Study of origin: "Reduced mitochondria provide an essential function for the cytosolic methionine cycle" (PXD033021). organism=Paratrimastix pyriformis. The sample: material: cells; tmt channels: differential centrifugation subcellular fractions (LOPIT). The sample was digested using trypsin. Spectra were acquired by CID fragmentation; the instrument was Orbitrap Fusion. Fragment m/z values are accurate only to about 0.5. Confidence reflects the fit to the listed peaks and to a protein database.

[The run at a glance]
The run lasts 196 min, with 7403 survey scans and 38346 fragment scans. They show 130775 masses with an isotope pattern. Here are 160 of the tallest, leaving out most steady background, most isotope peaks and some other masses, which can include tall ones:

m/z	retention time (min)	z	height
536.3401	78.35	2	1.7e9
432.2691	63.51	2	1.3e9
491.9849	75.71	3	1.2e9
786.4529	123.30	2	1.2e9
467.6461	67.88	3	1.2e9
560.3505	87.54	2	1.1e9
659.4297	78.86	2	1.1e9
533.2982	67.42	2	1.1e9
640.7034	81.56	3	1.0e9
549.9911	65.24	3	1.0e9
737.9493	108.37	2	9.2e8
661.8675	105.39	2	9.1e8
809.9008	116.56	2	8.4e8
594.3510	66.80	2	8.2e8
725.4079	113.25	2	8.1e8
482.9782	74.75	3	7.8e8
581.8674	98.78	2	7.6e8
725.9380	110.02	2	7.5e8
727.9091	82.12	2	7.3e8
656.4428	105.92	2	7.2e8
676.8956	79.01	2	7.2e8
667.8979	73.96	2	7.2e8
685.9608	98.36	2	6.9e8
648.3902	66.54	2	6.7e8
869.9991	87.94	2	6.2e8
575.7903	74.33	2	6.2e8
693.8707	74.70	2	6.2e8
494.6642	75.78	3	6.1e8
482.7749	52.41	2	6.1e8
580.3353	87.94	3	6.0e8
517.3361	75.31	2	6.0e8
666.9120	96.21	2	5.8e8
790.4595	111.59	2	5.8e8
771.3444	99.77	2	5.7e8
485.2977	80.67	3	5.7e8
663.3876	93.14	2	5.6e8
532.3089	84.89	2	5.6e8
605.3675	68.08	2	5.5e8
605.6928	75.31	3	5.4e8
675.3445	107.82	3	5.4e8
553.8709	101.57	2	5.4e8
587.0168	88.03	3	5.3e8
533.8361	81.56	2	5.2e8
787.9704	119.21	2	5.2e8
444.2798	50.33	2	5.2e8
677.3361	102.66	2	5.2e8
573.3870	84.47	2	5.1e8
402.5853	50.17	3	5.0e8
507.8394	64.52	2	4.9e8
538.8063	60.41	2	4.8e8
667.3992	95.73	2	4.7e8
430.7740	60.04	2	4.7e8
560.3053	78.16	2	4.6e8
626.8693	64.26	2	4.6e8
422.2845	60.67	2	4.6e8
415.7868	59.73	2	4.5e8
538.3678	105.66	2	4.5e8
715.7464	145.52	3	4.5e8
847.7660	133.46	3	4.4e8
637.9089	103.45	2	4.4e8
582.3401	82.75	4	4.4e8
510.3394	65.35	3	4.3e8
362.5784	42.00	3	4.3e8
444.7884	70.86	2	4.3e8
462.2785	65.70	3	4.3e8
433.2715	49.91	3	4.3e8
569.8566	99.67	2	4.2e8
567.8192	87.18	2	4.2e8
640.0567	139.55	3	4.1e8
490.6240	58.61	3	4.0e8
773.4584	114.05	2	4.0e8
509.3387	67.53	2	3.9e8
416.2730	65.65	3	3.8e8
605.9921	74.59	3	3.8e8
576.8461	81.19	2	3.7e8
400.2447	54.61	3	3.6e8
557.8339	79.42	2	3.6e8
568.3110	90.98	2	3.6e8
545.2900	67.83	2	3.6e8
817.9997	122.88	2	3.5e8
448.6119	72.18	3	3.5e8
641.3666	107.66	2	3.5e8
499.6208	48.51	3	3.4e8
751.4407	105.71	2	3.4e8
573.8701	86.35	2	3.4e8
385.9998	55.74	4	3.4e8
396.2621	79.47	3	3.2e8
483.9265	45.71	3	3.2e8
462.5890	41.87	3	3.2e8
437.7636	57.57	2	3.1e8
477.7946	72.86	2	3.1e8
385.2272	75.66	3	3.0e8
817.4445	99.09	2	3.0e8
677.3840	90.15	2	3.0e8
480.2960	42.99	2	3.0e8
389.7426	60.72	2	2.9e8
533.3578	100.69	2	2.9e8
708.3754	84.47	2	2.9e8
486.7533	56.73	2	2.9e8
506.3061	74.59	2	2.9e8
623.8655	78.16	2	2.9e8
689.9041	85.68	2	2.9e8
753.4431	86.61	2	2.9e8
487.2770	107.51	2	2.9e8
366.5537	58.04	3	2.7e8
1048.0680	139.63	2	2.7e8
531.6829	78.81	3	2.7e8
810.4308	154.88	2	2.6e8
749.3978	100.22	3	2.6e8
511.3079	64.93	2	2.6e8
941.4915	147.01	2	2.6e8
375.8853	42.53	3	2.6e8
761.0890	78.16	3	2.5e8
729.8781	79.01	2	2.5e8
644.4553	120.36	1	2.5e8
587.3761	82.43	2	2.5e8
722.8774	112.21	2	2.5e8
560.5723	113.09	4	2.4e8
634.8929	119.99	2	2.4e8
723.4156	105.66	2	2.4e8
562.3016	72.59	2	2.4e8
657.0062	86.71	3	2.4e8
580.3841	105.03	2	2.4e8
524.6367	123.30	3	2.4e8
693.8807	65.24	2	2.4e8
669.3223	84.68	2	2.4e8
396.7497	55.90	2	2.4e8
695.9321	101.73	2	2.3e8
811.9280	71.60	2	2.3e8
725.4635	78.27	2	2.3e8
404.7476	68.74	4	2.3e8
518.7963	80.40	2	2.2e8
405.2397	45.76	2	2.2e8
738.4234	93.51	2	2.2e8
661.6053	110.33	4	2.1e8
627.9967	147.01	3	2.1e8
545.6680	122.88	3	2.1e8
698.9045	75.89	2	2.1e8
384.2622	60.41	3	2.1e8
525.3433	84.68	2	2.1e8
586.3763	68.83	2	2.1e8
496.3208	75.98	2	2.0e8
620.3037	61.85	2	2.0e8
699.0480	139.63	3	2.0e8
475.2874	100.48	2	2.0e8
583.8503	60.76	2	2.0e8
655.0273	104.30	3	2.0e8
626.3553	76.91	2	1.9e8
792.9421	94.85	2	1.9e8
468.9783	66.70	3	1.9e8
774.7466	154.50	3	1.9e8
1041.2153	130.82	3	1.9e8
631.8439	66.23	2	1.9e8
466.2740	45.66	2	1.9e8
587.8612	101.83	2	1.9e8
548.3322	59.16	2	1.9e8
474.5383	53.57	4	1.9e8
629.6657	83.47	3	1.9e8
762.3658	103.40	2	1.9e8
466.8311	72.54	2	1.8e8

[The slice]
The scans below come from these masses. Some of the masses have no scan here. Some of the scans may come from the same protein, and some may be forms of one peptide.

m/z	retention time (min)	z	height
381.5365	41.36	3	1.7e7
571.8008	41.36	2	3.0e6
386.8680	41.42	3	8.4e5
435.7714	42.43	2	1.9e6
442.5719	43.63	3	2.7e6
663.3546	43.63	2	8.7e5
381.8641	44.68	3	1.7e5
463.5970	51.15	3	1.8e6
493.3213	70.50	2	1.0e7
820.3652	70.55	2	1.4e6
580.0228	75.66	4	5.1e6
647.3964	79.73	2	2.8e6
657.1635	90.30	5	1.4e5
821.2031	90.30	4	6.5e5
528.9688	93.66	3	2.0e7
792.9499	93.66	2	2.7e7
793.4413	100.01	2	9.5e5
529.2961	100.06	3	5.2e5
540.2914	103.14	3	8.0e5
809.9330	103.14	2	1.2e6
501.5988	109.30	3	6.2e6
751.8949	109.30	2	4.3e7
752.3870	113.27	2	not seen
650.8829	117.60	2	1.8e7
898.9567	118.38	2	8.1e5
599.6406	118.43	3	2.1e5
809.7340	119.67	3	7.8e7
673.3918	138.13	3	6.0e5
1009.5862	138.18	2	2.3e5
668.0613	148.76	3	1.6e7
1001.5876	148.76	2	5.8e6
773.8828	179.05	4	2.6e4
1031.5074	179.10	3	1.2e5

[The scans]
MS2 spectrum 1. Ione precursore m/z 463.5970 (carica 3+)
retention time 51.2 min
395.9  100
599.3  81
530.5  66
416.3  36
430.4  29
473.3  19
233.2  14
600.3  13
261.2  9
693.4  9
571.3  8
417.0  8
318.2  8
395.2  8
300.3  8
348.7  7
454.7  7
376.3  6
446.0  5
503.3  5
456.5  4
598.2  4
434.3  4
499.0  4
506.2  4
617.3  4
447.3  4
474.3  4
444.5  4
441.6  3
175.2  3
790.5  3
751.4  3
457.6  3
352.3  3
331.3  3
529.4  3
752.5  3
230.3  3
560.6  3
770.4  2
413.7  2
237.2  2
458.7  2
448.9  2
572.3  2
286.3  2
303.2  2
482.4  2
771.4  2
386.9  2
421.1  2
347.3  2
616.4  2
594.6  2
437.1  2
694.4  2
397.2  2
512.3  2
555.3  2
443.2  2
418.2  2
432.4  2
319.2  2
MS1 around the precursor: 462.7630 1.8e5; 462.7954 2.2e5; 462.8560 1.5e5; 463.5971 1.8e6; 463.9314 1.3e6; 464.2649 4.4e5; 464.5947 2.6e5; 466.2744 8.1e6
Explained peaks: y1 376.3, y2 473.3, y4 693.4, y5 790.5, y5^2 395.9, b1 331.3, b3 599.3, b4^2 348.7, b5^2 430.4, a1 303.2, a2 434.3, a3 571.3, y2 M+1 474.3, b3 M+1 600.3, y4 M+1 694.4
Candidate: (+229.16)-TMHPYGPK(+229.16), 99%

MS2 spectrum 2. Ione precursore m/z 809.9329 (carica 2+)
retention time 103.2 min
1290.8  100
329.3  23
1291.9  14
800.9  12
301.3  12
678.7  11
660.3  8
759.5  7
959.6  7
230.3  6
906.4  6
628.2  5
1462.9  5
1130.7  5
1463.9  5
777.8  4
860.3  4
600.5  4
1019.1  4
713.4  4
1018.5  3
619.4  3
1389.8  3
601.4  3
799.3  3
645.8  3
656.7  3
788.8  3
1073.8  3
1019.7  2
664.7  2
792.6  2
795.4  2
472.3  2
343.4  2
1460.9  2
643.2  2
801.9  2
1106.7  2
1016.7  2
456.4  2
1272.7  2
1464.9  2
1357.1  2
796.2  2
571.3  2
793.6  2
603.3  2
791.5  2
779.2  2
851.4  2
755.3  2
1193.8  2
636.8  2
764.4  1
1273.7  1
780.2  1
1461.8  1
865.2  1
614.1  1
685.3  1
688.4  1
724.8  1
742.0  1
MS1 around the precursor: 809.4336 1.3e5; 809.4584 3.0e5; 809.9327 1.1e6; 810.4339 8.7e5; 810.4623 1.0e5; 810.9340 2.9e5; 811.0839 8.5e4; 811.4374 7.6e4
Explained peaks: y6 603.3, y7 660.3, y8 759.5, y9 906.4, y10 1019.7, y11 1106.7, y13 1290.8, y13^2 645.8, b1 329.3, b4 600.5, b5 713.4, b7 959.6, b8 1016.7, b9 1073.8, b10 1130.7, y4-17 472.3, a1 301.3, parent-18^2 800.9, y13 M+1 1291.9
Candidate: (+229.16)-VPSSLFVGGGPGC(+57.02)R, 99%

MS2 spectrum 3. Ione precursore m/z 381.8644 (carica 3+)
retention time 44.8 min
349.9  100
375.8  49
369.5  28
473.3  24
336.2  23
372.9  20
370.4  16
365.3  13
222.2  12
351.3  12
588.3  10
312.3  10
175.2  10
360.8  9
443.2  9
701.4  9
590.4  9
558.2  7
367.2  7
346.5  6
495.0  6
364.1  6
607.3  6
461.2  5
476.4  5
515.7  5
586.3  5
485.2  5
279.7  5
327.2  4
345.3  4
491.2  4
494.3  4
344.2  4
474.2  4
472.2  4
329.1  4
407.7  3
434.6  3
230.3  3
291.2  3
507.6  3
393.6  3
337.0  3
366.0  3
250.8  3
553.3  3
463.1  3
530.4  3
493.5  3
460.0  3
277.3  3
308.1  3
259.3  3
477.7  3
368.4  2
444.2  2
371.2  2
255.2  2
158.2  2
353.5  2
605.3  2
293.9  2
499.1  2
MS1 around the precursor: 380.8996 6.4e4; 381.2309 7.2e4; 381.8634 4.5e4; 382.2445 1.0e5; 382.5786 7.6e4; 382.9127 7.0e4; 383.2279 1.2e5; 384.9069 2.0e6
Explained peaks: y1 175.2, y2 312.3, y3 443.2, y3^2 222.2, y4 558.2, y5^2 336.2, b3 473.3, b4 586.3, b5 701.4, b5^2 351.3, parent-18^3 375.8, y3 M+1 444.2, b3 M+1 474.2
Candidate: (+229.16)-GAN(+0.98)LDMHR, 98%

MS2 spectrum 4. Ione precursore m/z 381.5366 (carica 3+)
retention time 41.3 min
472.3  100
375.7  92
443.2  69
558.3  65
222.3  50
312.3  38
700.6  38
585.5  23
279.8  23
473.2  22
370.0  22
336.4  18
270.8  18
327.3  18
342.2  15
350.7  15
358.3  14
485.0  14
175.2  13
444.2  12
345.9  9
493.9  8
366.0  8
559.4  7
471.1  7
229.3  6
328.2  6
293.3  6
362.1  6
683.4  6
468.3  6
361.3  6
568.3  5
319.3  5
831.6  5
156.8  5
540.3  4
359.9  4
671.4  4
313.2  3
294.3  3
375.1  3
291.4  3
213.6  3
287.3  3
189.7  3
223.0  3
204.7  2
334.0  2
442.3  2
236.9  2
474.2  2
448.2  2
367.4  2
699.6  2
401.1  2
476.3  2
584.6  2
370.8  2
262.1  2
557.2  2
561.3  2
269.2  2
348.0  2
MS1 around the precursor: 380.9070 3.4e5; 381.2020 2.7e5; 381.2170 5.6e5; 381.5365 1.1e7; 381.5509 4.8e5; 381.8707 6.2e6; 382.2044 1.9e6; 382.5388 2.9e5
Against scan 3, this peptide measures about 0.98 Da lighter. Recurring here: scan 3's y1, y2, y3, y3^2, y4 and y5^2.
Explained peaks: y1 175.2, y2 312.3, y3 443.2, y3^2 222.3, y4 558.3, y4^2 279.8, y5 671.4, y5^2 336.4, b1 287.3, b2 358.3, b3 472.3, b4 585.5, b4^2 293.3, b5 700.6, b5^2 350.7, b6 831.6, b7^2 485.0, y4-18^2 270.8, y5-18^2 327.3, parent-18^3 375.7, y3 M+1 444.2, b3 M+1 473.2, y4 M+1 559.4
Candidate: (+229.16)-GANLDMHR, 99%

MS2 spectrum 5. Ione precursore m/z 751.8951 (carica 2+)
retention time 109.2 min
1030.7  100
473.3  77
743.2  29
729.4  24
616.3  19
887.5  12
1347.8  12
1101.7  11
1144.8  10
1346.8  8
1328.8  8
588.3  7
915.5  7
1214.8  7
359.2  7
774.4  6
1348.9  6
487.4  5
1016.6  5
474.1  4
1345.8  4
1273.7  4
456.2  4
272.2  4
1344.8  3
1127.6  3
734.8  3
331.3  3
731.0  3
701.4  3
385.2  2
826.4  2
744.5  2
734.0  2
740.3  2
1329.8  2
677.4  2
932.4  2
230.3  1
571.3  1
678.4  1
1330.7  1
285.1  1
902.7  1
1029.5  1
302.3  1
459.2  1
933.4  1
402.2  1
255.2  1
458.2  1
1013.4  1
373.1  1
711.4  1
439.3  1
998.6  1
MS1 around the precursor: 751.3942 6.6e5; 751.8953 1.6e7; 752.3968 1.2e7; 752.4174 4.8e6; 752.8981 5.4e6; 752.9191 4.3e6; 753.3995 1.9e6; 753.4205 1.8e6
Explained peaks: y4 473.3, y6 774.4, y7 887.5, y8 1016.6, y9 1144.8, b1 359.2, b2 487.4, b3 616.3, b4 729.4, b5 915.5, b6 1030.7, b7 1101.7, b8 1214.8, b9 1328.8, y2-17 272.2, y4-17 456.2, y9-17 1127.6, a1 331.3, a4 701.4, parent-18^2 743.2, y4 M+1 474.1, b9 M+1 1329.8
Candidate: (+229.16)-EQEIWDALNR, 99%

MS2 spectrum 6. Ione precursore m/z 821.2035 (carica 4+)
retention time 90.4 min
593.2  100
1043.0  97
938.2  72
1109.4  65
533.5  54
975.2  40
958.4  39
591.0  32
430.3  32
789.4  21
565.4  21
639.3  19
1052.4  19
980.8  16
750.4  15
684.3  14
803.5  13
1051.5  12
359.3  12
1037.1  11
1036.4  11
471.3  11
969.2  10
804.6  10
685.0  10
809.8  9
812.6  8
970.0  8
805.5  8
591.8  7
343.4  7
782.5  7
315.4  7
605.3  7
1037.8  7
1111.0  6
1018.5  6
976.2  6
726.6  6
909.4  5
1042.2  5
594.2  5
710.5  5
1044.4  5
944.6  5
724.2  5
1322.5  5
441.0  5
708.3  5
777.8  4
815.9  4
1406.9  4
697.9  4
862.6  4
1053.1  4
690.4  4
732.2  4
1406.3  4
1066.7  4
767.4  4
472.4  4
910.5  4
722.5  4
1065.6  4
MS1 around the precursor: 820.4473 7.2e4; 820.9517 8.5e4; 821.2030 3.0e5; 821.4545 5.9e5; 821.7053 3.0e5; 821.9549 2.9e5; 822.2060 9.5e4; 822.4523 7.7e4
Explained peaks: y3^2 441.0, y5^2 533.5, y6^2 591.0, y8^2 697.9, y12^2 958.4, y13^2 1036.4, y20^2 1322.5, y22^2 1406.3, y22^3 938.2, y23^3 980.8, b1 343.4, b2 471.3, b5 710.5, b6 767.4, b12^2 684.3, b16^2 944.6, b18^2 1051.5, b19^2 1109.4, y1-17 359.3, y3-18 862.6, b6-17 750.4, a1 315.4, b4 or y12^3 639.3, b18-18^2 or b18-17^2 1043.0, b2 M+1 472.4
Candidate: (+229.16)-IQPAAGSAASQRPPYYVDDANFK(+229.16)K(+229.16), 99%

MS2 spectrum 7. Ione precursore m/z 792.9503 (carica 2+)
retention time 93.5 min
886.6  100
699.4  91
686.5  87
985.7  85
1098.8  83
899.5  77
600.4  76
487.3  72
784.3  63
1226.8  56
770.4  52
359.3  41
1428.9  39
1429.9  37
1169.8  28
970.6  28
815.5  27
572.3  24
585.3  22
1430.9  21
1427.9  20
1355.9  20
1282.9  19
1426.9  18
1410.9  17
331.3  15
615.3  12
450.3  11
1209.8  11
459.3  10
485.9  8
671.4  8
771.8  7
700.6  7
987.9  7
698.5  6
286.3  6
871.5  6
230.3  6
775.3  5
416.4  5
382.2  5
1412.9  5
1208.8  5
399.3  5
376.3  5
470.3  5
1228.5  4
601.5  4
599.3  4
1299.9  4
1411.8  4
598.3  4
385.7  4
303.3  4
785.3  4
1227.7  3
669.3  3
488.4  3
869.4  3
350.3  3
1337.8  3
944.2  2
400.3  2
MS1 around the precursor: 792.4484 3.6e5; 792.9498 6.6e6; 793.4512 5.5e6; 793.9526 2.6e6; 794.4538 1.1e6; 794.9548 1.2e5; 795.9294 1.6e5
Explained peaks: y2 303.3, y3 416.4, y5 615.3, y6 686.5, y7 815.5, y8 886.6, y9 985.7, y10 1098.8, y11 1226.8, b1 359.3, b3 600.4, b4 699.4, b5 770.4, b6 899.5, b7 970.6, b9 1169.8, b10 1282.9, b11 1410.9, y2-17 286.3, y5-17 598.3, y8-17 869.4, y11-18 1208.8, y11-17 1209.8, a1 331.3, a2 459.3, a3 572.3, a4 671.4, a6 871.5, y4 or b2 487.3, parent-18^2 784.3, b3 M+1 601.5, y11 M+1 1227.7, b11 M+1 1411.8
Candidate: (+229.16)-EQLVAEAQALQR, 99%

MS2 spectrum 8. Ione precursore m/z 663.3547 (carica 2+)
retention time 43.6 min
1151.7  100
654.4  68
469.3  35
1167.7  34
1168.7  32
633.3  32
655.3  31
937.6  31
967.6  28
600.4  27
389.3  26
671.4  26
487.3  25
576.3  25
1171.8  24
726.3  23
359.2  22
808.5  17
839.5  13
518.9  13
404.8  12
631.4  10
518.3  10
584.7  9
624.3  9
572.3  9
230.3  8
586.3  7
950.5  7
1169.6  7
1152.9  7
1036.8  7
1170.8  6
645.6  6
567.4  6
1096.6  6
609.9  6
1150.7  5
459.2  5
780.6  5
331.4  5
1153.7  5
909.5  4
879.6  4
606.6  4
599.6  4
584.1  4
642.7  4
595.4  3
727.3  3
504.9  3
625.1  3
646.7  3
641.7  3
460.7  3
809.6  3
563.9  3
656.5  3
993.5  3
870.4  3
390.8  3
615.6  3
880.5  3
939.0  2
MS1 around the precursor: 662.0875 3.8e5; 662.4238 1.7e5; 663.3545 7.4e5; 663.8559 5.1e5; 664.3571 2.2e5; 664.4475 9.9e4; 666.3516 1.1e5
Explained peaks: y3 389.3, y4 518.3, y6 726.3, y7 839.5, y8 967.6, b1 359.2, b2 487.3, b3 600.4, b4 671.4, b5 808.5, b5^2 404.8, b6 937.6, b7^2 518.9, b8 1151.7, b8^2 576.3, y8-17 950.5, a1 331.4, a2 459.2, a3 572.3, a6 909.5, b2-18 or b6^2 469.3, parent-18^2 654.4, y6 M+1 727.3, b5 M+1 809.6, b8 M+1 1152.9
Candidate: (+229.16)-EQIAHEVDR, 99%

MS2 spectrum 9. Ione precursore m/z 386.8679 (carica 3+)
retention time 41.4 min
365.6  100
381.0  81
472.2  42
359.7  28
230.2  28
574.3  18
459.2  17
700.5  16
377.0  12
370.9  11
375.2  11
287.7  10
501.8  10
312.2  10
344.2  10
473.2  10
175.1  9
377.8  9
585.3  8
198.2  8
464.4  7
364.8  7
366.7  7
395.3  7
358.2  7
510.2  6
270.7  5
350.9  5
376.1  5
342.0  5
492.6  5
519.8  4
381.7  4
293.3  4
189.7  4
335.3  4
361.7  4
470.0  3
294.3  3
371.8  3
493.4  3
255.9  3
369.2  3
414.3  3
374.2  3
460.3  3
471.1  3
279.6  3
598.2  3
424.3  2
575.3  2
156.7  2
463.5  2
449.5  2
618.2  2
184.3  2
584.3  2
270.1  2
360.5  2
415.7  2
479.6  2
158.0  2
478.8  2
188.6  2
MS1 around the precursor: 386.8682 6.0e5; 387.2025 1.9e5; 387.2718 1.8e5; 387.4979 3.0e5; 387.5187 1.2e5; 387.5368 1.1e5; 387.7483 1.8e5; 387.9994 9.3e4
Compared with scan 4, the neutral mass is about 15.99 Da heavier. Shared peaks include scan 4's b2, b3, b4, b5, y1 and y2. Moved by the same mass, divided by the ion's charge: scan 4's y3 to 459.2, y4 to 574.3, y4^2 to 287.7, y5^2 to 344.2.
Explained peaks: y1 175.1, y2 312.2, y3 459.2, y4 574.3, y4^2 287.7, y5^2 344.2, b2 358.2, b3 472.2, b4 585.3, b5 700.5, y3^2 or y5^3 230.2, parent-18^3 381.0, y3 M+1 460.3, b3 M+1 473.2, y4 M+1 575.3
Candidate: (+229.16)-GANLDM(+15.99)HR, 99%

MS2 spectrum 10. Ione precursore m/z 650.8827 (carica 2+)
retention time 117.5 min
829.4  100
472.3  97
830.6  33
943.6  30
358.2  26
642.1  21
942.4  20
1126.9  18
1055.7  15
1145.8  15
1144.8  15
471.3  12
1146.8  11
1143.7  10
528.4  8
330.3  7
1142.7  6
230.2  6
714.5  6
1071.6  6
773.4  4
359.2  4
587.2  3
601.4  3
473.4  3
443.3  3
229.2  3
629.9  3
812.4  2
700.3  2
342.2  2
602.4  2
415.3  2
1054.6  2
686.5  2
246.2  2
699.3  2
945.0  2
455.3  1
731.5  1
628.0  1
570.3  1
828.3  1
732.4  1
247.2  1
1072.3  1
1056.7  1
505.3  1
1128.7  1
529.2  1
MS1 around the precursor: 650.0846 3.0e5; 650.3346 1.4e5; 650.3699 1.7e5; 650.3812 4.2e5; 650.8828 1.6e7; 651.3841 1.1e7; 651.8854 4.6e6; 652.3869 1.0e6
Explained peaks: y2 246.2, y4 472.3, y5 587.2, y6 773.4, y8 943.6, b1 358.2, b2 471.3, b3 528.4, b4 714.5, b5 829.4, b6 942.4, b7 1055.7, b8 1126.9, y2-17 229.2, y3-17 342.2, a1 330.3, a2 443.3, a4 686.5, parent-18^2 642.1, y4 M+1 473.4, b3 M+1 529.2, b7 M+1 1056.7
Candidate: (+229.16)-QLGWDLIAR, 99%

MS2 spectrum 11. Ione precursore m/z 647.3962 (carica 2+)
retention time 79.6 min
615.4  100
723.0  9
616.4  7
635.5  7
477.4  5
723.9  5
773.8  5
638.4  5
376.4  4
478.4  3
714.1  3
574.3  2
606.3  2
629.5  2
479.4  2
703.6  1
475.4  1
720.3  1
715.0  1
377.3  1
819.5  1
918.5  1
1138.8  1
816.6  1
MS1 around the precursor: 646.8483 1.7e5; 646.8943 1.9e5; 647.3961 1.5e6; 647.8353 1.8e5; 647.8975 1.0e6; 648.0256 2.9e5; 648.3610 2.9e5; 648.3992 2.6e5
Explained peaks: y1 376.4, y2 475.4, b5 819.5, parent-18^2 638.4, y1 M+1 377.3
Candidate: (+229.16)-TM(+15.99)LEVVK(+229.16), 90%

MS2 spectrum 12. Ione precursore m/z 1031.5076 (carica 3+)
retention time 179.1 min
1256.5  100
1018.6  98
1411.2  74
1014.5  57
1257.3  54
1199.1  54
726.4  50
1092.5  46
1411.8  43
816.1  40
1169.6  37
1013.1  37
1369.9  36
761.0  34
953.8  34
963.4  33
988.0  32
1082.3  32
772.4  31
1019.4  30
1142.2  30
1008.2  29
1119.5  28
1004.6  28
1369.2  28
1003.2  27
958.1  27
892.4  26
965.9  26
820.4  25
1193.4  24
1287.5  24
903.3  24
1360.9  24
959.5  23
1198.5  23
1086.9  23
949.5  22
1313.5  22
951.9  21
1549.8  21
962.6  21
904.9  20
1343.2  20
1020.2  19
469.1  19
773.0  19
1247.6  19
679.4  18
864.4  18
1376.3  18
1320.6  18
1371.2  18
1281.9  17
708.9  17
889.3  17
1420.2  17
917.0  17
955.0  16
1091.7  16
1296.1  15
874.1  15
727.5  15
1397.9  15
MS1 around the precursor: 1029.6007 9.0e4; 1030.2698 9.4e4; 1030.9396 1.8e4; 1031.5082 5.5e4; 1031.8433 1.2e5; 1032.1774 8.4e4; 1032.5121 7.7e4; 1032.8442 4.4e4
Explained peaks: y4 469.1, y13 1549.8, y16^2 962.6, b6 903.3, b8 1169.6, b11^2 772.4, b12^2 816.1, b16^2 1091.7, b18^2 1198.5, b19^2 1256.5, b21^2 1369.2, y6-18 679.4, b7-18 1014.5
Candidate: (+229.16)-IVMLC(+57.02)GEHPNYSFEQFVDDLLTVH, 85%

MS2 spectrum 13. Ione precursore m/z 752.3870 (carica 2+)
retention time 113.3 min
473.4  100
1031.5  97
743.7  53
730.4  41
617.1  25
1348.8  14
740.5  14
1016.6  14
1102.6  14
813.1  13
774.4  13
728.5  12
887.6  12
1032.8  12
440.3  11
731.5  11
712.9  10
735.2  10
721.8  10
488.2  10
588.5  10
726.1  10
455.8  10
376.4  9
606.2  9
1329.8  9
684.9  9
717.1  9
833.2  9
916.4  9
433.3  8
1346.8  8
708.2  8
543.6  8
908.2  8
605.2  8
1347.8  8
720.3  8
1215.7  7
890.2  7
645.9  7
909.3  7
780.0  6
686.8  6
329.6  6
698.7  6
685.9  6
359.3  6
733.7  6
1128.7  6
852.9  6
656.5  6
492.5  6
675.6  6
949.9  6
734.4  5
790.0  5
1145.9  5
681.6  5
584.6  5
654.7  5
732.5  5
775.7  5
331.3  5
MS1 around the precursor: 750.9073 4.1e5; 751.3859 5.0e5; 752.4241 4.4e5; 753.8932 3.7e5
Compared with scan 5, the neutral mass is about 0.98 Da heavier. Recurring here: that scan's b1, y4, y6, y7 and y8.
Explained peaks: y4 473.4, y5 588.5, y6 774.4, y7 887.6, y8 1016.6, b1 359.3, b2 488.2, b4 730.4, b5 916.4, b6 1031.5, b7 1102.6, b8 1215.7, b9 1329.8, y9-17 1128.7, a1 331.3, parent-18^2 743.7, b4 M+1 731.5
Candidate: (+229.16)-EQ(+0.98)EIWDALNR, 99%

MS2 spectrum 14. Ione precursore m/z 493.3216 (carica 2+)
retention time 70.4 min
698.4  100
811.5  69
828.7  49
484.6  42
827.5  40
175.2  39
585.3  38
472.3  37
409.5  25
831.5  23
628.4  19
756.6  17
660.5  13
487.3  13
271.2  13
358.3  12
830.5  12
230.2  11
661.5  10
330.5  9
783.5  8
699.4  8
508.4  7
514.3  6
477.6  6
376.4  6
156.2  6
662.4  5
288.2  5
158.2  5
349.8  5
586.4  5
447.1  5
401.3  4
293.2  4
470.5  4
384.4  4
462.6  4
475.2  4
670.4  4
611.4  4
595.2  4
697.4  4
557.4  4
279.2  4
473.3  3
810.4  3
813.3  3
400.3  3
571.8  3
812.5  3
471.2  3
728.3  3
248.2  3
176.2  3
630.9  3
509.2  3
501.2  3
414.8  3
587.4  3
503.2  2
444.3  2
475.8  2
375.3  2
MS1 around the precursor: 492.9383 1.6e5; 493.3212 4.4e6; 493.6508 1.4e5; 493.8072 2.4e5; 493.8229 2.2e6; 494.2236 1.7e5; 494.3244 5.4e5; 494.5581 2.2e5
Explained peaks: y1 175.2, y2 288.2, y3 401.3, y4 472.3, y6 628.4, b1 358.3, b3 514.3, b4 585.3, b5 698.4, b6 811.5, y2-17 271.2, y3-17 384.4, y6-17 611.4, a4 557.4, a5 670.4, a6 783.5, parent-18^2 484.6, y4 M+1 473.3, b4 M+1 586.4, b5 M+1 699.4, b6 M+1 812.5
Candidate: (+229.16)-QGVALLR, 99%

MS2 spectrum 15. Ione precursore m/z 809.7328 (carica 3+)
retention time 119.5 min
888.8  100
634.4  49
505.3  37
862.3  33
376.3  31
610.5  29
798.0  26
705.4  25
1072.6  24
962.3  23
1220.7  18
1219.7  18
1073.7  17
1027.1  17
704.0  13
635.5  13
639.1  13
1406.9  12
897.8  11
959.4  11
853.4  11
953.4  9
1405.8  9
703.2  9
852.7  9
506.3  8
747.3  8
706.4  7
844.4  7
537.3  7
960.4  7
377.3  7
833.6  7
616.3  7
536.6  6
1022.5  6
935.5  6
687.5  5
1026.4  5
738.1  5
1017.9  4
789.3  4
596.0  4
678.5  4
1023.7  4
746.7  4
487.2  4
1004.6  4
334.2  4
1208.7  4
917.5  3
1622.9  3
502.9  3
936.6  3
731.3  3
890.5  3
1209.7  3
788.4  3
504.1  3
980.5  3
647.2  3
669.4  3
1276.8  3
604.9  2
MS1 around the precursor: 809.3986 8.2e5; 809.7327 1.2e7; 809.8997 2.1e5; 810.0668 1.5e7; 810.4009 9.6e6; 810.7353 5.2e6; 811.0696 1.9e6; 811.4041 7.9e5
Explained peaks: no assignments
Candidate: unknown

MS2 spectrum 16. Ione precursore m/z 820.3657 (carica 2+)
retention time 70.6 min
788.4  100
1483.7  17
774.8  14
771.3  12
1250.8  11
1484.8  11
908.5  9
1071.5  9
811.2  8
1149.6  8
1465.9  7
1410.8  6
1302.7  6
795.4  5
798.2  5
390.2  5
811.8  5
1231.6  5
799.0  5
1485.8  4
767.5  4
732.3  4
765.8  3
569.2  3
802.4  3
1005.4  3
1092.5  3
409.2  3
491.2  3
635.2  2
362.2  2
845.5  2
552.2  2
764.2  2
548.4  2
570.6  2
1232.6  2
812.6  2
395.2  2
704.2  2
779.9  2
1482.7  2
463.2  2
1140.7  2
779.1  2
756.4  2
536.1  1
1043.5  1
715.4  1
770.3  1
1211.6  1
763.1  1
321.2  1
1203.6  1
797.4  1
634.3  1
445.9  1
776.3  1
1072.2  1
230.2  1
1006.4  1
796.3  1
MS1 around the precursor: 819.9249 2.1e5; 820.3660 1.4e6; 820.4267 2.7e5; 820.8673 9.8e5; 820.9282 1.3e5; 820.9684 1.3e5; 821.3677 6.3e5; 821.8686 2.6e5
Explained peaks: y3 409.2, y4 569.2, y5 732.3, y6 845.5, y7 1005.4, y8 1092.5, y9 1149.6, y10 1250.8, b1 390.2, b2 491.2, b4 635.2, b5 795.4, b6 908.5, b7 1071.5, b8 1231.6, b9 1302.7, b10 1465.9, y4-17 552.2, a1 362.2, a5 767.5, parent-18^2 811.2, b5 M+1 796.3, y7 M+1 1006.4
Candidate: (+229.16)-C(+57.02)TGSC(+57.02)LYC(+57.02)AYR, 99%

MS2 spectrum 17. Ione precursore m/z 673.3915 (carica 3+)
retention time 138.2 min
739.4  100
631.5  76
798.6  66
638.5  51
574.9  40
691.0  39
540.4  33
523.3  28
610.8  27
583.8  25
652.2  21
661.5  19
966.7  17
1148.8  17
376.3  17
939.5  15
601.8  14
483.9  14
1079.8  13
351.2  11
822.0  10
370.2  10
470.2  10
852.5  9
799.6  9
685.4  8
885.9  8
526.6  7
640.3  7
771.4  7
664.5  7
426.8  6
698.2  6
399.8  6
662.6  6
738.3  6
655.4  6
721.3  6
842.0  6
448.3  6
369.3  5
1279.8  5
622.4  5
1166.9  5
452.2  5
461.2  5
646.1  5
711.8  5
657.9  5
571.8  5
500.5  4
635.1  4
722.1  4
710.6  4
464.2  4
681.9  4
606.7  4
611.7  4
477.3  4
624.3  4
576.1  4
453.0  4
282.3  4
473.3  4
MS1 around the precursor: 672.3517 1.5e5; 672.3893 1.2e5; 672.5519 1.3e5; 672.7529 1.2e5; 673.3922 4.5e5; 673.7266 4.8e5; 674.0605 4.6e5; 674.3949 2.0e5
Explained peaks: y1 376.3, y2 523.3, y3 638.5, y4 739.4, y4^2 370.2, y5 852.5, y5^2 426.8, y6 939.5, y6^2 470.2, y9^2 610.8, b4 685.4, b5 798.6, b7 966.7, b7^2 483.9, b8 1079.8, b8^2 540.4, b9 1166.9, b9^2 583.8, b10 1279.8, b11^2 691.0, b13^2 822.0, y9-18^2 601.8, b9-18 1148.8, b9-18^2 574.9, b10-18^2 631.5, b5 M+1 799.6
Candidate: (+229.16)-INVEIPALSITDM(+15.99)K(+229.16), 99%

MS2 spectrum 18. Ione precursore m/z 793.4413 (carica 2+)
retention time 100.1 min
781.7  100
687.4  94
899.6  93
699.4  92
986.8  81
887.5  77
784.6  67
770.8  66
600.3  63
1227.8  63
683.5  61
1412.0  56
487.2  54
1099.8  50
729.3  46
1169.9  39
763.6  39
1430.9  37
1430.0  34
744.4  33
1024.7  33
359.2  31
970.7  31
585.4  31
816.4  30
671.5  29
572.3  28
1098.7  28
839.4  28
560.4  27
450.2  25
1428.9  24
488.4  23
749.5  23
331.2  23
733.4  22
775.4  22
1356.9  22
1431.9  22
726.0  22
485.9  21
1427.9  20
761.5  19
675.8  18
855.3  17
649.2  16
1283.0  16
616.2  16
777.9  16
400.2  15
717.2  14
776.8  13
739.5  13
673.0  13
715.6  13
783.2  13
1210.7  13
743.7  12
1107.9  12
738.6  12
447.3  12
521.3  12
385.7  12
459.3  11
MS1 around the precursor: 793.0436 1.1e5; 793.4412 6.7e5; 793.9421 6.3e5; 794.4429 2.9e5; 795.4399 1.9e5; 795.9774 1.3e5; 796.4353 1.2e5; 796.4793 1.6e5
Against scan 7, the neutral mass is about 0.98 Da heavier. Shared peaks include scan 7's b1, b3, b4, b5, b6, b7, b9 and b10.
Explained peaks: y5 616.2, y6 687.4, y7 816.4, y8 887.5, y9 986.8, y10 1099.8, y11 1227.8, b1 359.2, b2 487.2, b3 600.3, b4 699.4, b5 770.8, b6 899.6, b7 970.7, b8 1098.7, b9 1169.9, b10 1283.0, b11 1412.0, y11-17 1210.7, a1 331.2, a2 459.3, a3 572.3, a4 671.5, parent-18^2 784.6
Candidate: (+229.16)-EQLVAEAQALQ(+0.98)R, 99%

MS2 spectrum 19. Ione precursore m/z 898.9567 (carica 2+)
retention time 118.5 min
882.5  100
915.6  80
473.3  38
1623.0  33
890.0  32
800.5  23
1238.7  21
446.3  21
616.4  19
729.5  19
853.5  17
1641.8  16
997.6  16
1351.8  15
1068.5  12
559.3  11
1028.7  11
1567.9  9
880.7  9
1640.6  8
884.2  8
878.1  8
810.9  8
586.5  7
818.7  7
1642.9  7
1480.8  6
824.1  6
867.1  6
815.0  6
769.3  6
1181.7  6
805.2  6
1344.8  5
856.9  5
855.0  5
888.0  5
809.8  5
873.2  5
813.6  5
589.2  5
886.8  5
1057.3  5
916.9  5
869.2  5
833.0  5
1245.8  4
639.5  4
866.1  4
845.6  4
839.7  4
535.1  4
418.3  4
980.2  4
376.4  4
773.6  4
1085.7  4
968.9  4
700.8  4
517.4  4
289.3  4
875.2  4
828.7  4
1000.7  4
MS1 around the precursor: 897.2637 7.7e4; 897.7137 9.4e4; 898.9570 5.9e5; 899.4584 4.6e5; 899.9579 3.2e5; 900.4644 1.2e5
Explained peaks: y6 769.3, y7 882.5, y8 997.6, y9 1068.5, y10 1181.7, y11 1238.7, y12 1351.8, y13 1480.8, b2 446.3, b3 559.3, b4 616.4, b5 729.5, b6 800.5, b7 915.6, b8 1028.7, b9 1085.7, b10 1245.8, b11 1344.8, b13 1623.0, a1 289.3, a2 418.3, a8 1000.7, parent-18^2 890.0
Candidate: (+229.16)-SELGLADLGC(+57.02)VYDR, 99%

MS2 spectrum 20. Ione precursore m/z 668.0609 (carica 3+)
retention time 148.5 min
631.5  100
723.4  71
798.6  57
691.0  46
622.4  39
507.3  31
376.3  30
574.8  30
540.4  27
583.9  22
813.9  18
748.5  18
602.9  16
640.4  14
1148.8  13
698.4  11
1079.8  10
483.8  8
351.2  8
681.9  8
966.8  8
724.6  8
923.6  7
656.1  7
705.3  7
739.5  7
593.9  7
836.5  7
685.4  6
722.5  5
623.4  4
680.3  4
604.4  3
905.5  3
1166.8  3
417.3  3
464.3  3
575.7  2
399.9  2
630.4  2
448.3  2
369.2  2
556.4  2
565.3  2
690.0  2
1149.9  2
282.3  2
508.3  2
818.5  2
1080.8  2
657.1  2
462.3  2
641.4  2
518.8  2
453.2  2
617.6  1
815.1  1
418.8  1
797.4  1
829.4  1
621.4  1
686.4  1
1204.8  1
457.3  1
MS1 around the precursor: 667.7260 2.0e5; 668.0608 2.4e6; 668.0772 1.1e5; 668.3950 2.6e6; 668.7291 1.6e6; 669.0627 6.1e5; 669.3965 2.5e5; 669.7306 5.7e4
Against scan 17, the neutral mass is about 15.99 Da lighter. Shared peaks include that scan's b7, b7^2, b8, b8^2, b9, b9^2, b11^2 and y1. Moved by the same mass, divided by the ion's charge: that scan's b13^2 to 813.9, y2 to 507.3, y3 to 622.4, y4 to 723.4, y5 to 836.5.
Explained peaks: y1 376.3, y2 507.3, y3 622.4, y4 723.4, y5 836.5, y6 923.6, y9^2 602.9, b3 556.4, b4 685.4, b5 798.6, b6^2 448.3, b7 966.8, b7^2 483.8, b8 1079.8, b8^2 540.4, b9 1166.8, b9^2 583.9, b10^2 640.4, b11^2 691.0, b12^2 748.5, b13^2 813.9, y3-18 604.4, y4-18 705.3, y6-18 905.5, y9-18^2 593.9, b9-18^2 574.8, b10-18^2 631.5, b11-18^2 681.9, b12-18^2 739.5, y2 M+1 508.3, y3 M+1 623.4, b4 M+1 686.4, y4 M+1 724.6, b8 M+1 1080.8
Candidate: (+229.16)-INVEIPALSITDMK(+229.16), 99%

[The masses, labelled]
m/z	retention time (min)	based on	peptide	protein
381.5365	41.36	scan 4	(+229.16)-GANLDMHR	Hydrogenase maturase (A0ABQ8UWZ2)
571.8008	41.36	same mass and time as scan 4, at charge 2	(+229.16)-GANLDMHR	Hydrogenase maturase (A0ABQ8UWZ2)
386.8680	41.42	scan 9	(+229.16)-GANLDM(+15.99)HR	Hydrogenase maturase (A0ABQ8UWZ2)
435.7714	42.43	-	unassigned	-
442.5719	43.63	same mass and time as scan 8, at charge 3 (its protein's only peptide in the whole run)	(+229.16)-EQIAHEVDR	Uncharacterized protein (A0ABQ8UB89) (rests on one peptide)
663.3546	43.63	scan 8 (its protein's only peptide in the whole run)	(+229.16)-EQIAHEVDR	Uncharacterized protein (A0ABQ8UB89) (rests on one peptide)
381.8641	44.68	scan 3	(+229.16)-GAN(+0.98)LDMHR	Hydrogenase maturase (A0ABQ8UWZ2)
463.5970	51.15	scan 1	(+229.16)-TMHPYGPK(+229.16)	Hydrogenase maturase (A0ABQ8UWZ2)
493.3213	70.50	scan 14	(+229.16)-QGVALLR	Heterotrimeric G-protein (A0ABQ8UWC7)
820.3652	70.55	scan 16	(+229.16)-C(+57.02)TGSC(+57.02)LYC(+57.02)AYR	Hydrogenase maturase (A0ABQ8UWZ2)
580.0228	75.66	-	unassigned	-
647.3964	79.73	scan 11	(+229.16)-TM(+15.99)LEVVK(+229.16)	Hydrogenase maturase (A0ABQ8UWZ2)
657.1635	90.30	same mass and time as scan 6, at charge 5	(+229.16)-IQPAAGSAASQRPPYYVDDANFK(+229.16)K(+229.16)	Hydrogenase maturase (A0ABQ8UWZ2)
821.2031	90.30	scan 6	(+229.16)-IQPAAGSAASQRPPYYVDDANFK(+229.16)K(+229.16)	Hydrogenase maturase (A0ABQ8UWZ2)
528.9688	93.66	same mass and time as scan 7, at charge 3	(+229.16)-EQLVAEAQALQR	Hydrogenase maturase (A0ABQ8UWZ2)
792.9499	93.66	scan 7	(+229.16)-EQLVAEAQALQR	Hydrogenase maturase (A0ABQ8UWZ2)
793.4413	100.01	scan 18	(+229.16)-EQLVAEAQALQ(+0.98)R	Hydrogenase maturase (A0ABQ8UWZ2)
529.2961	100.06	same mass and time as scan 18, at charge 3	(+229.16)-EQLVAEAQALQ(+0.98)R	Hydrogenase maturase (A0ABQ8UWZ2)
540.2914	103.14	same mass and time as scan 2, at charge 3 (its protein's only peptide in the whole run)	(+229.16)-VPSSLFVGGGPGC(+57.02)R	Uncharacterized protein (A0ABQ8U6G5) (rests on one peptide)
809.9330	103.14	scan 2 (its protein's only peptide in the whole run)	(+229.16)-VPSSLFVGGGPGC(+57.02)R	Uncharacterized protein (A0ABQ8U6G5) (rests on one peptide)
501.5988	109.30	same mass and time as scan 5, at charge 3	(+229.16)-EQEIWDALNR	Hydrogenase maturase (A0ABQ8UWZ2)
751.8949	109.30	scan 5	(+229.16)-EQEIWDALNR	Hydrogenase maturase (A0ABQ8UWZ2)
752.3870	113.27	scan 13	(+229.16)-EQ(+0.98)EIWDALNR	Hydrogenase maturase (A0ABQ8UWZ2)
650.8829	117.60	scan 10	(+229.16)-QLGWDLIAR	Hydrogenase maturase (A0ABQ8UWZ2)
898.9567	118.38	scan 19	(+229.16)-SELGLADLGC(+57.02)VYDR	Heterotrimeric G-protein (A0ABQ8UWC7)
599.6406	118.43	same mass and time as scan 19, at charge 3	(+229.16)-SELGLADLGC(+57.02)VYDR	Heterotrimeric G-protein (A0ABQ8UWC7)
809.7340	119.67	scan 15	unassigned	-
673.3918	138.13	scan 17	(+229.16)-INVEIPALSITDM(+15.99)K(+229.16)	Hydrogenase maturase (A0ABQ8UWZ2)
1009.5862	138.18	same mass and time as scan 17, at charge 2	(+229.16)-INVEIPALSITDM(+15.99)K(+229.16)	Hydrogenase maturase (A0ABQ8UWZ2)
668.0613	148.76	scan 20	(+229.16)-INVEIPALSITDMK(+229.16)	Hydrogenase maturase (A0ABQ8UWZ2)
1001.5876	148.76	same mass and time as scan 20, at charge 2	(+229.16)-INVEIPALSITDMK(+229.16)	Hydrogenase maturase (A0ABQ8UWZ2)
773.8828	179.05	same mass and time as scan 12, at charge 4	(+229.16)-IVMLC(+57.02)GEHPNYSFEQFVDDLLTVH	Hydrogenase maturase (A0ABQ8UWZ2)
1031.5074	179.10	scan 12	(+229.16)-IVMLC(+57.02)GEHPNYSFEQFVDDLLTVH	Hydrogenase maturase (A0ABQ8UWZ2)

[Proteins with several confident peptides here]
- Scans 1, 3, 4, 5, 6, 7, 9, 10, 11, 12, 13, 16, 17, 18 and 20: 10 peptides of Hydrogenase maturase (PAPYR_1252, A0ABQ8UWZ2). These scans cover residues 25-34, 121-139, 145-156, 162-185, 198-211, 236-243, 305-328, 531-537 and 597-605 of its 635 residues.
- Scans 14 and 19: 2 peptides of Heterotrimeric G-protein (PAPYR_466, A0ABQ8UWC7). These scans cover residues 627-633 and 815-828 of its 1810 residues.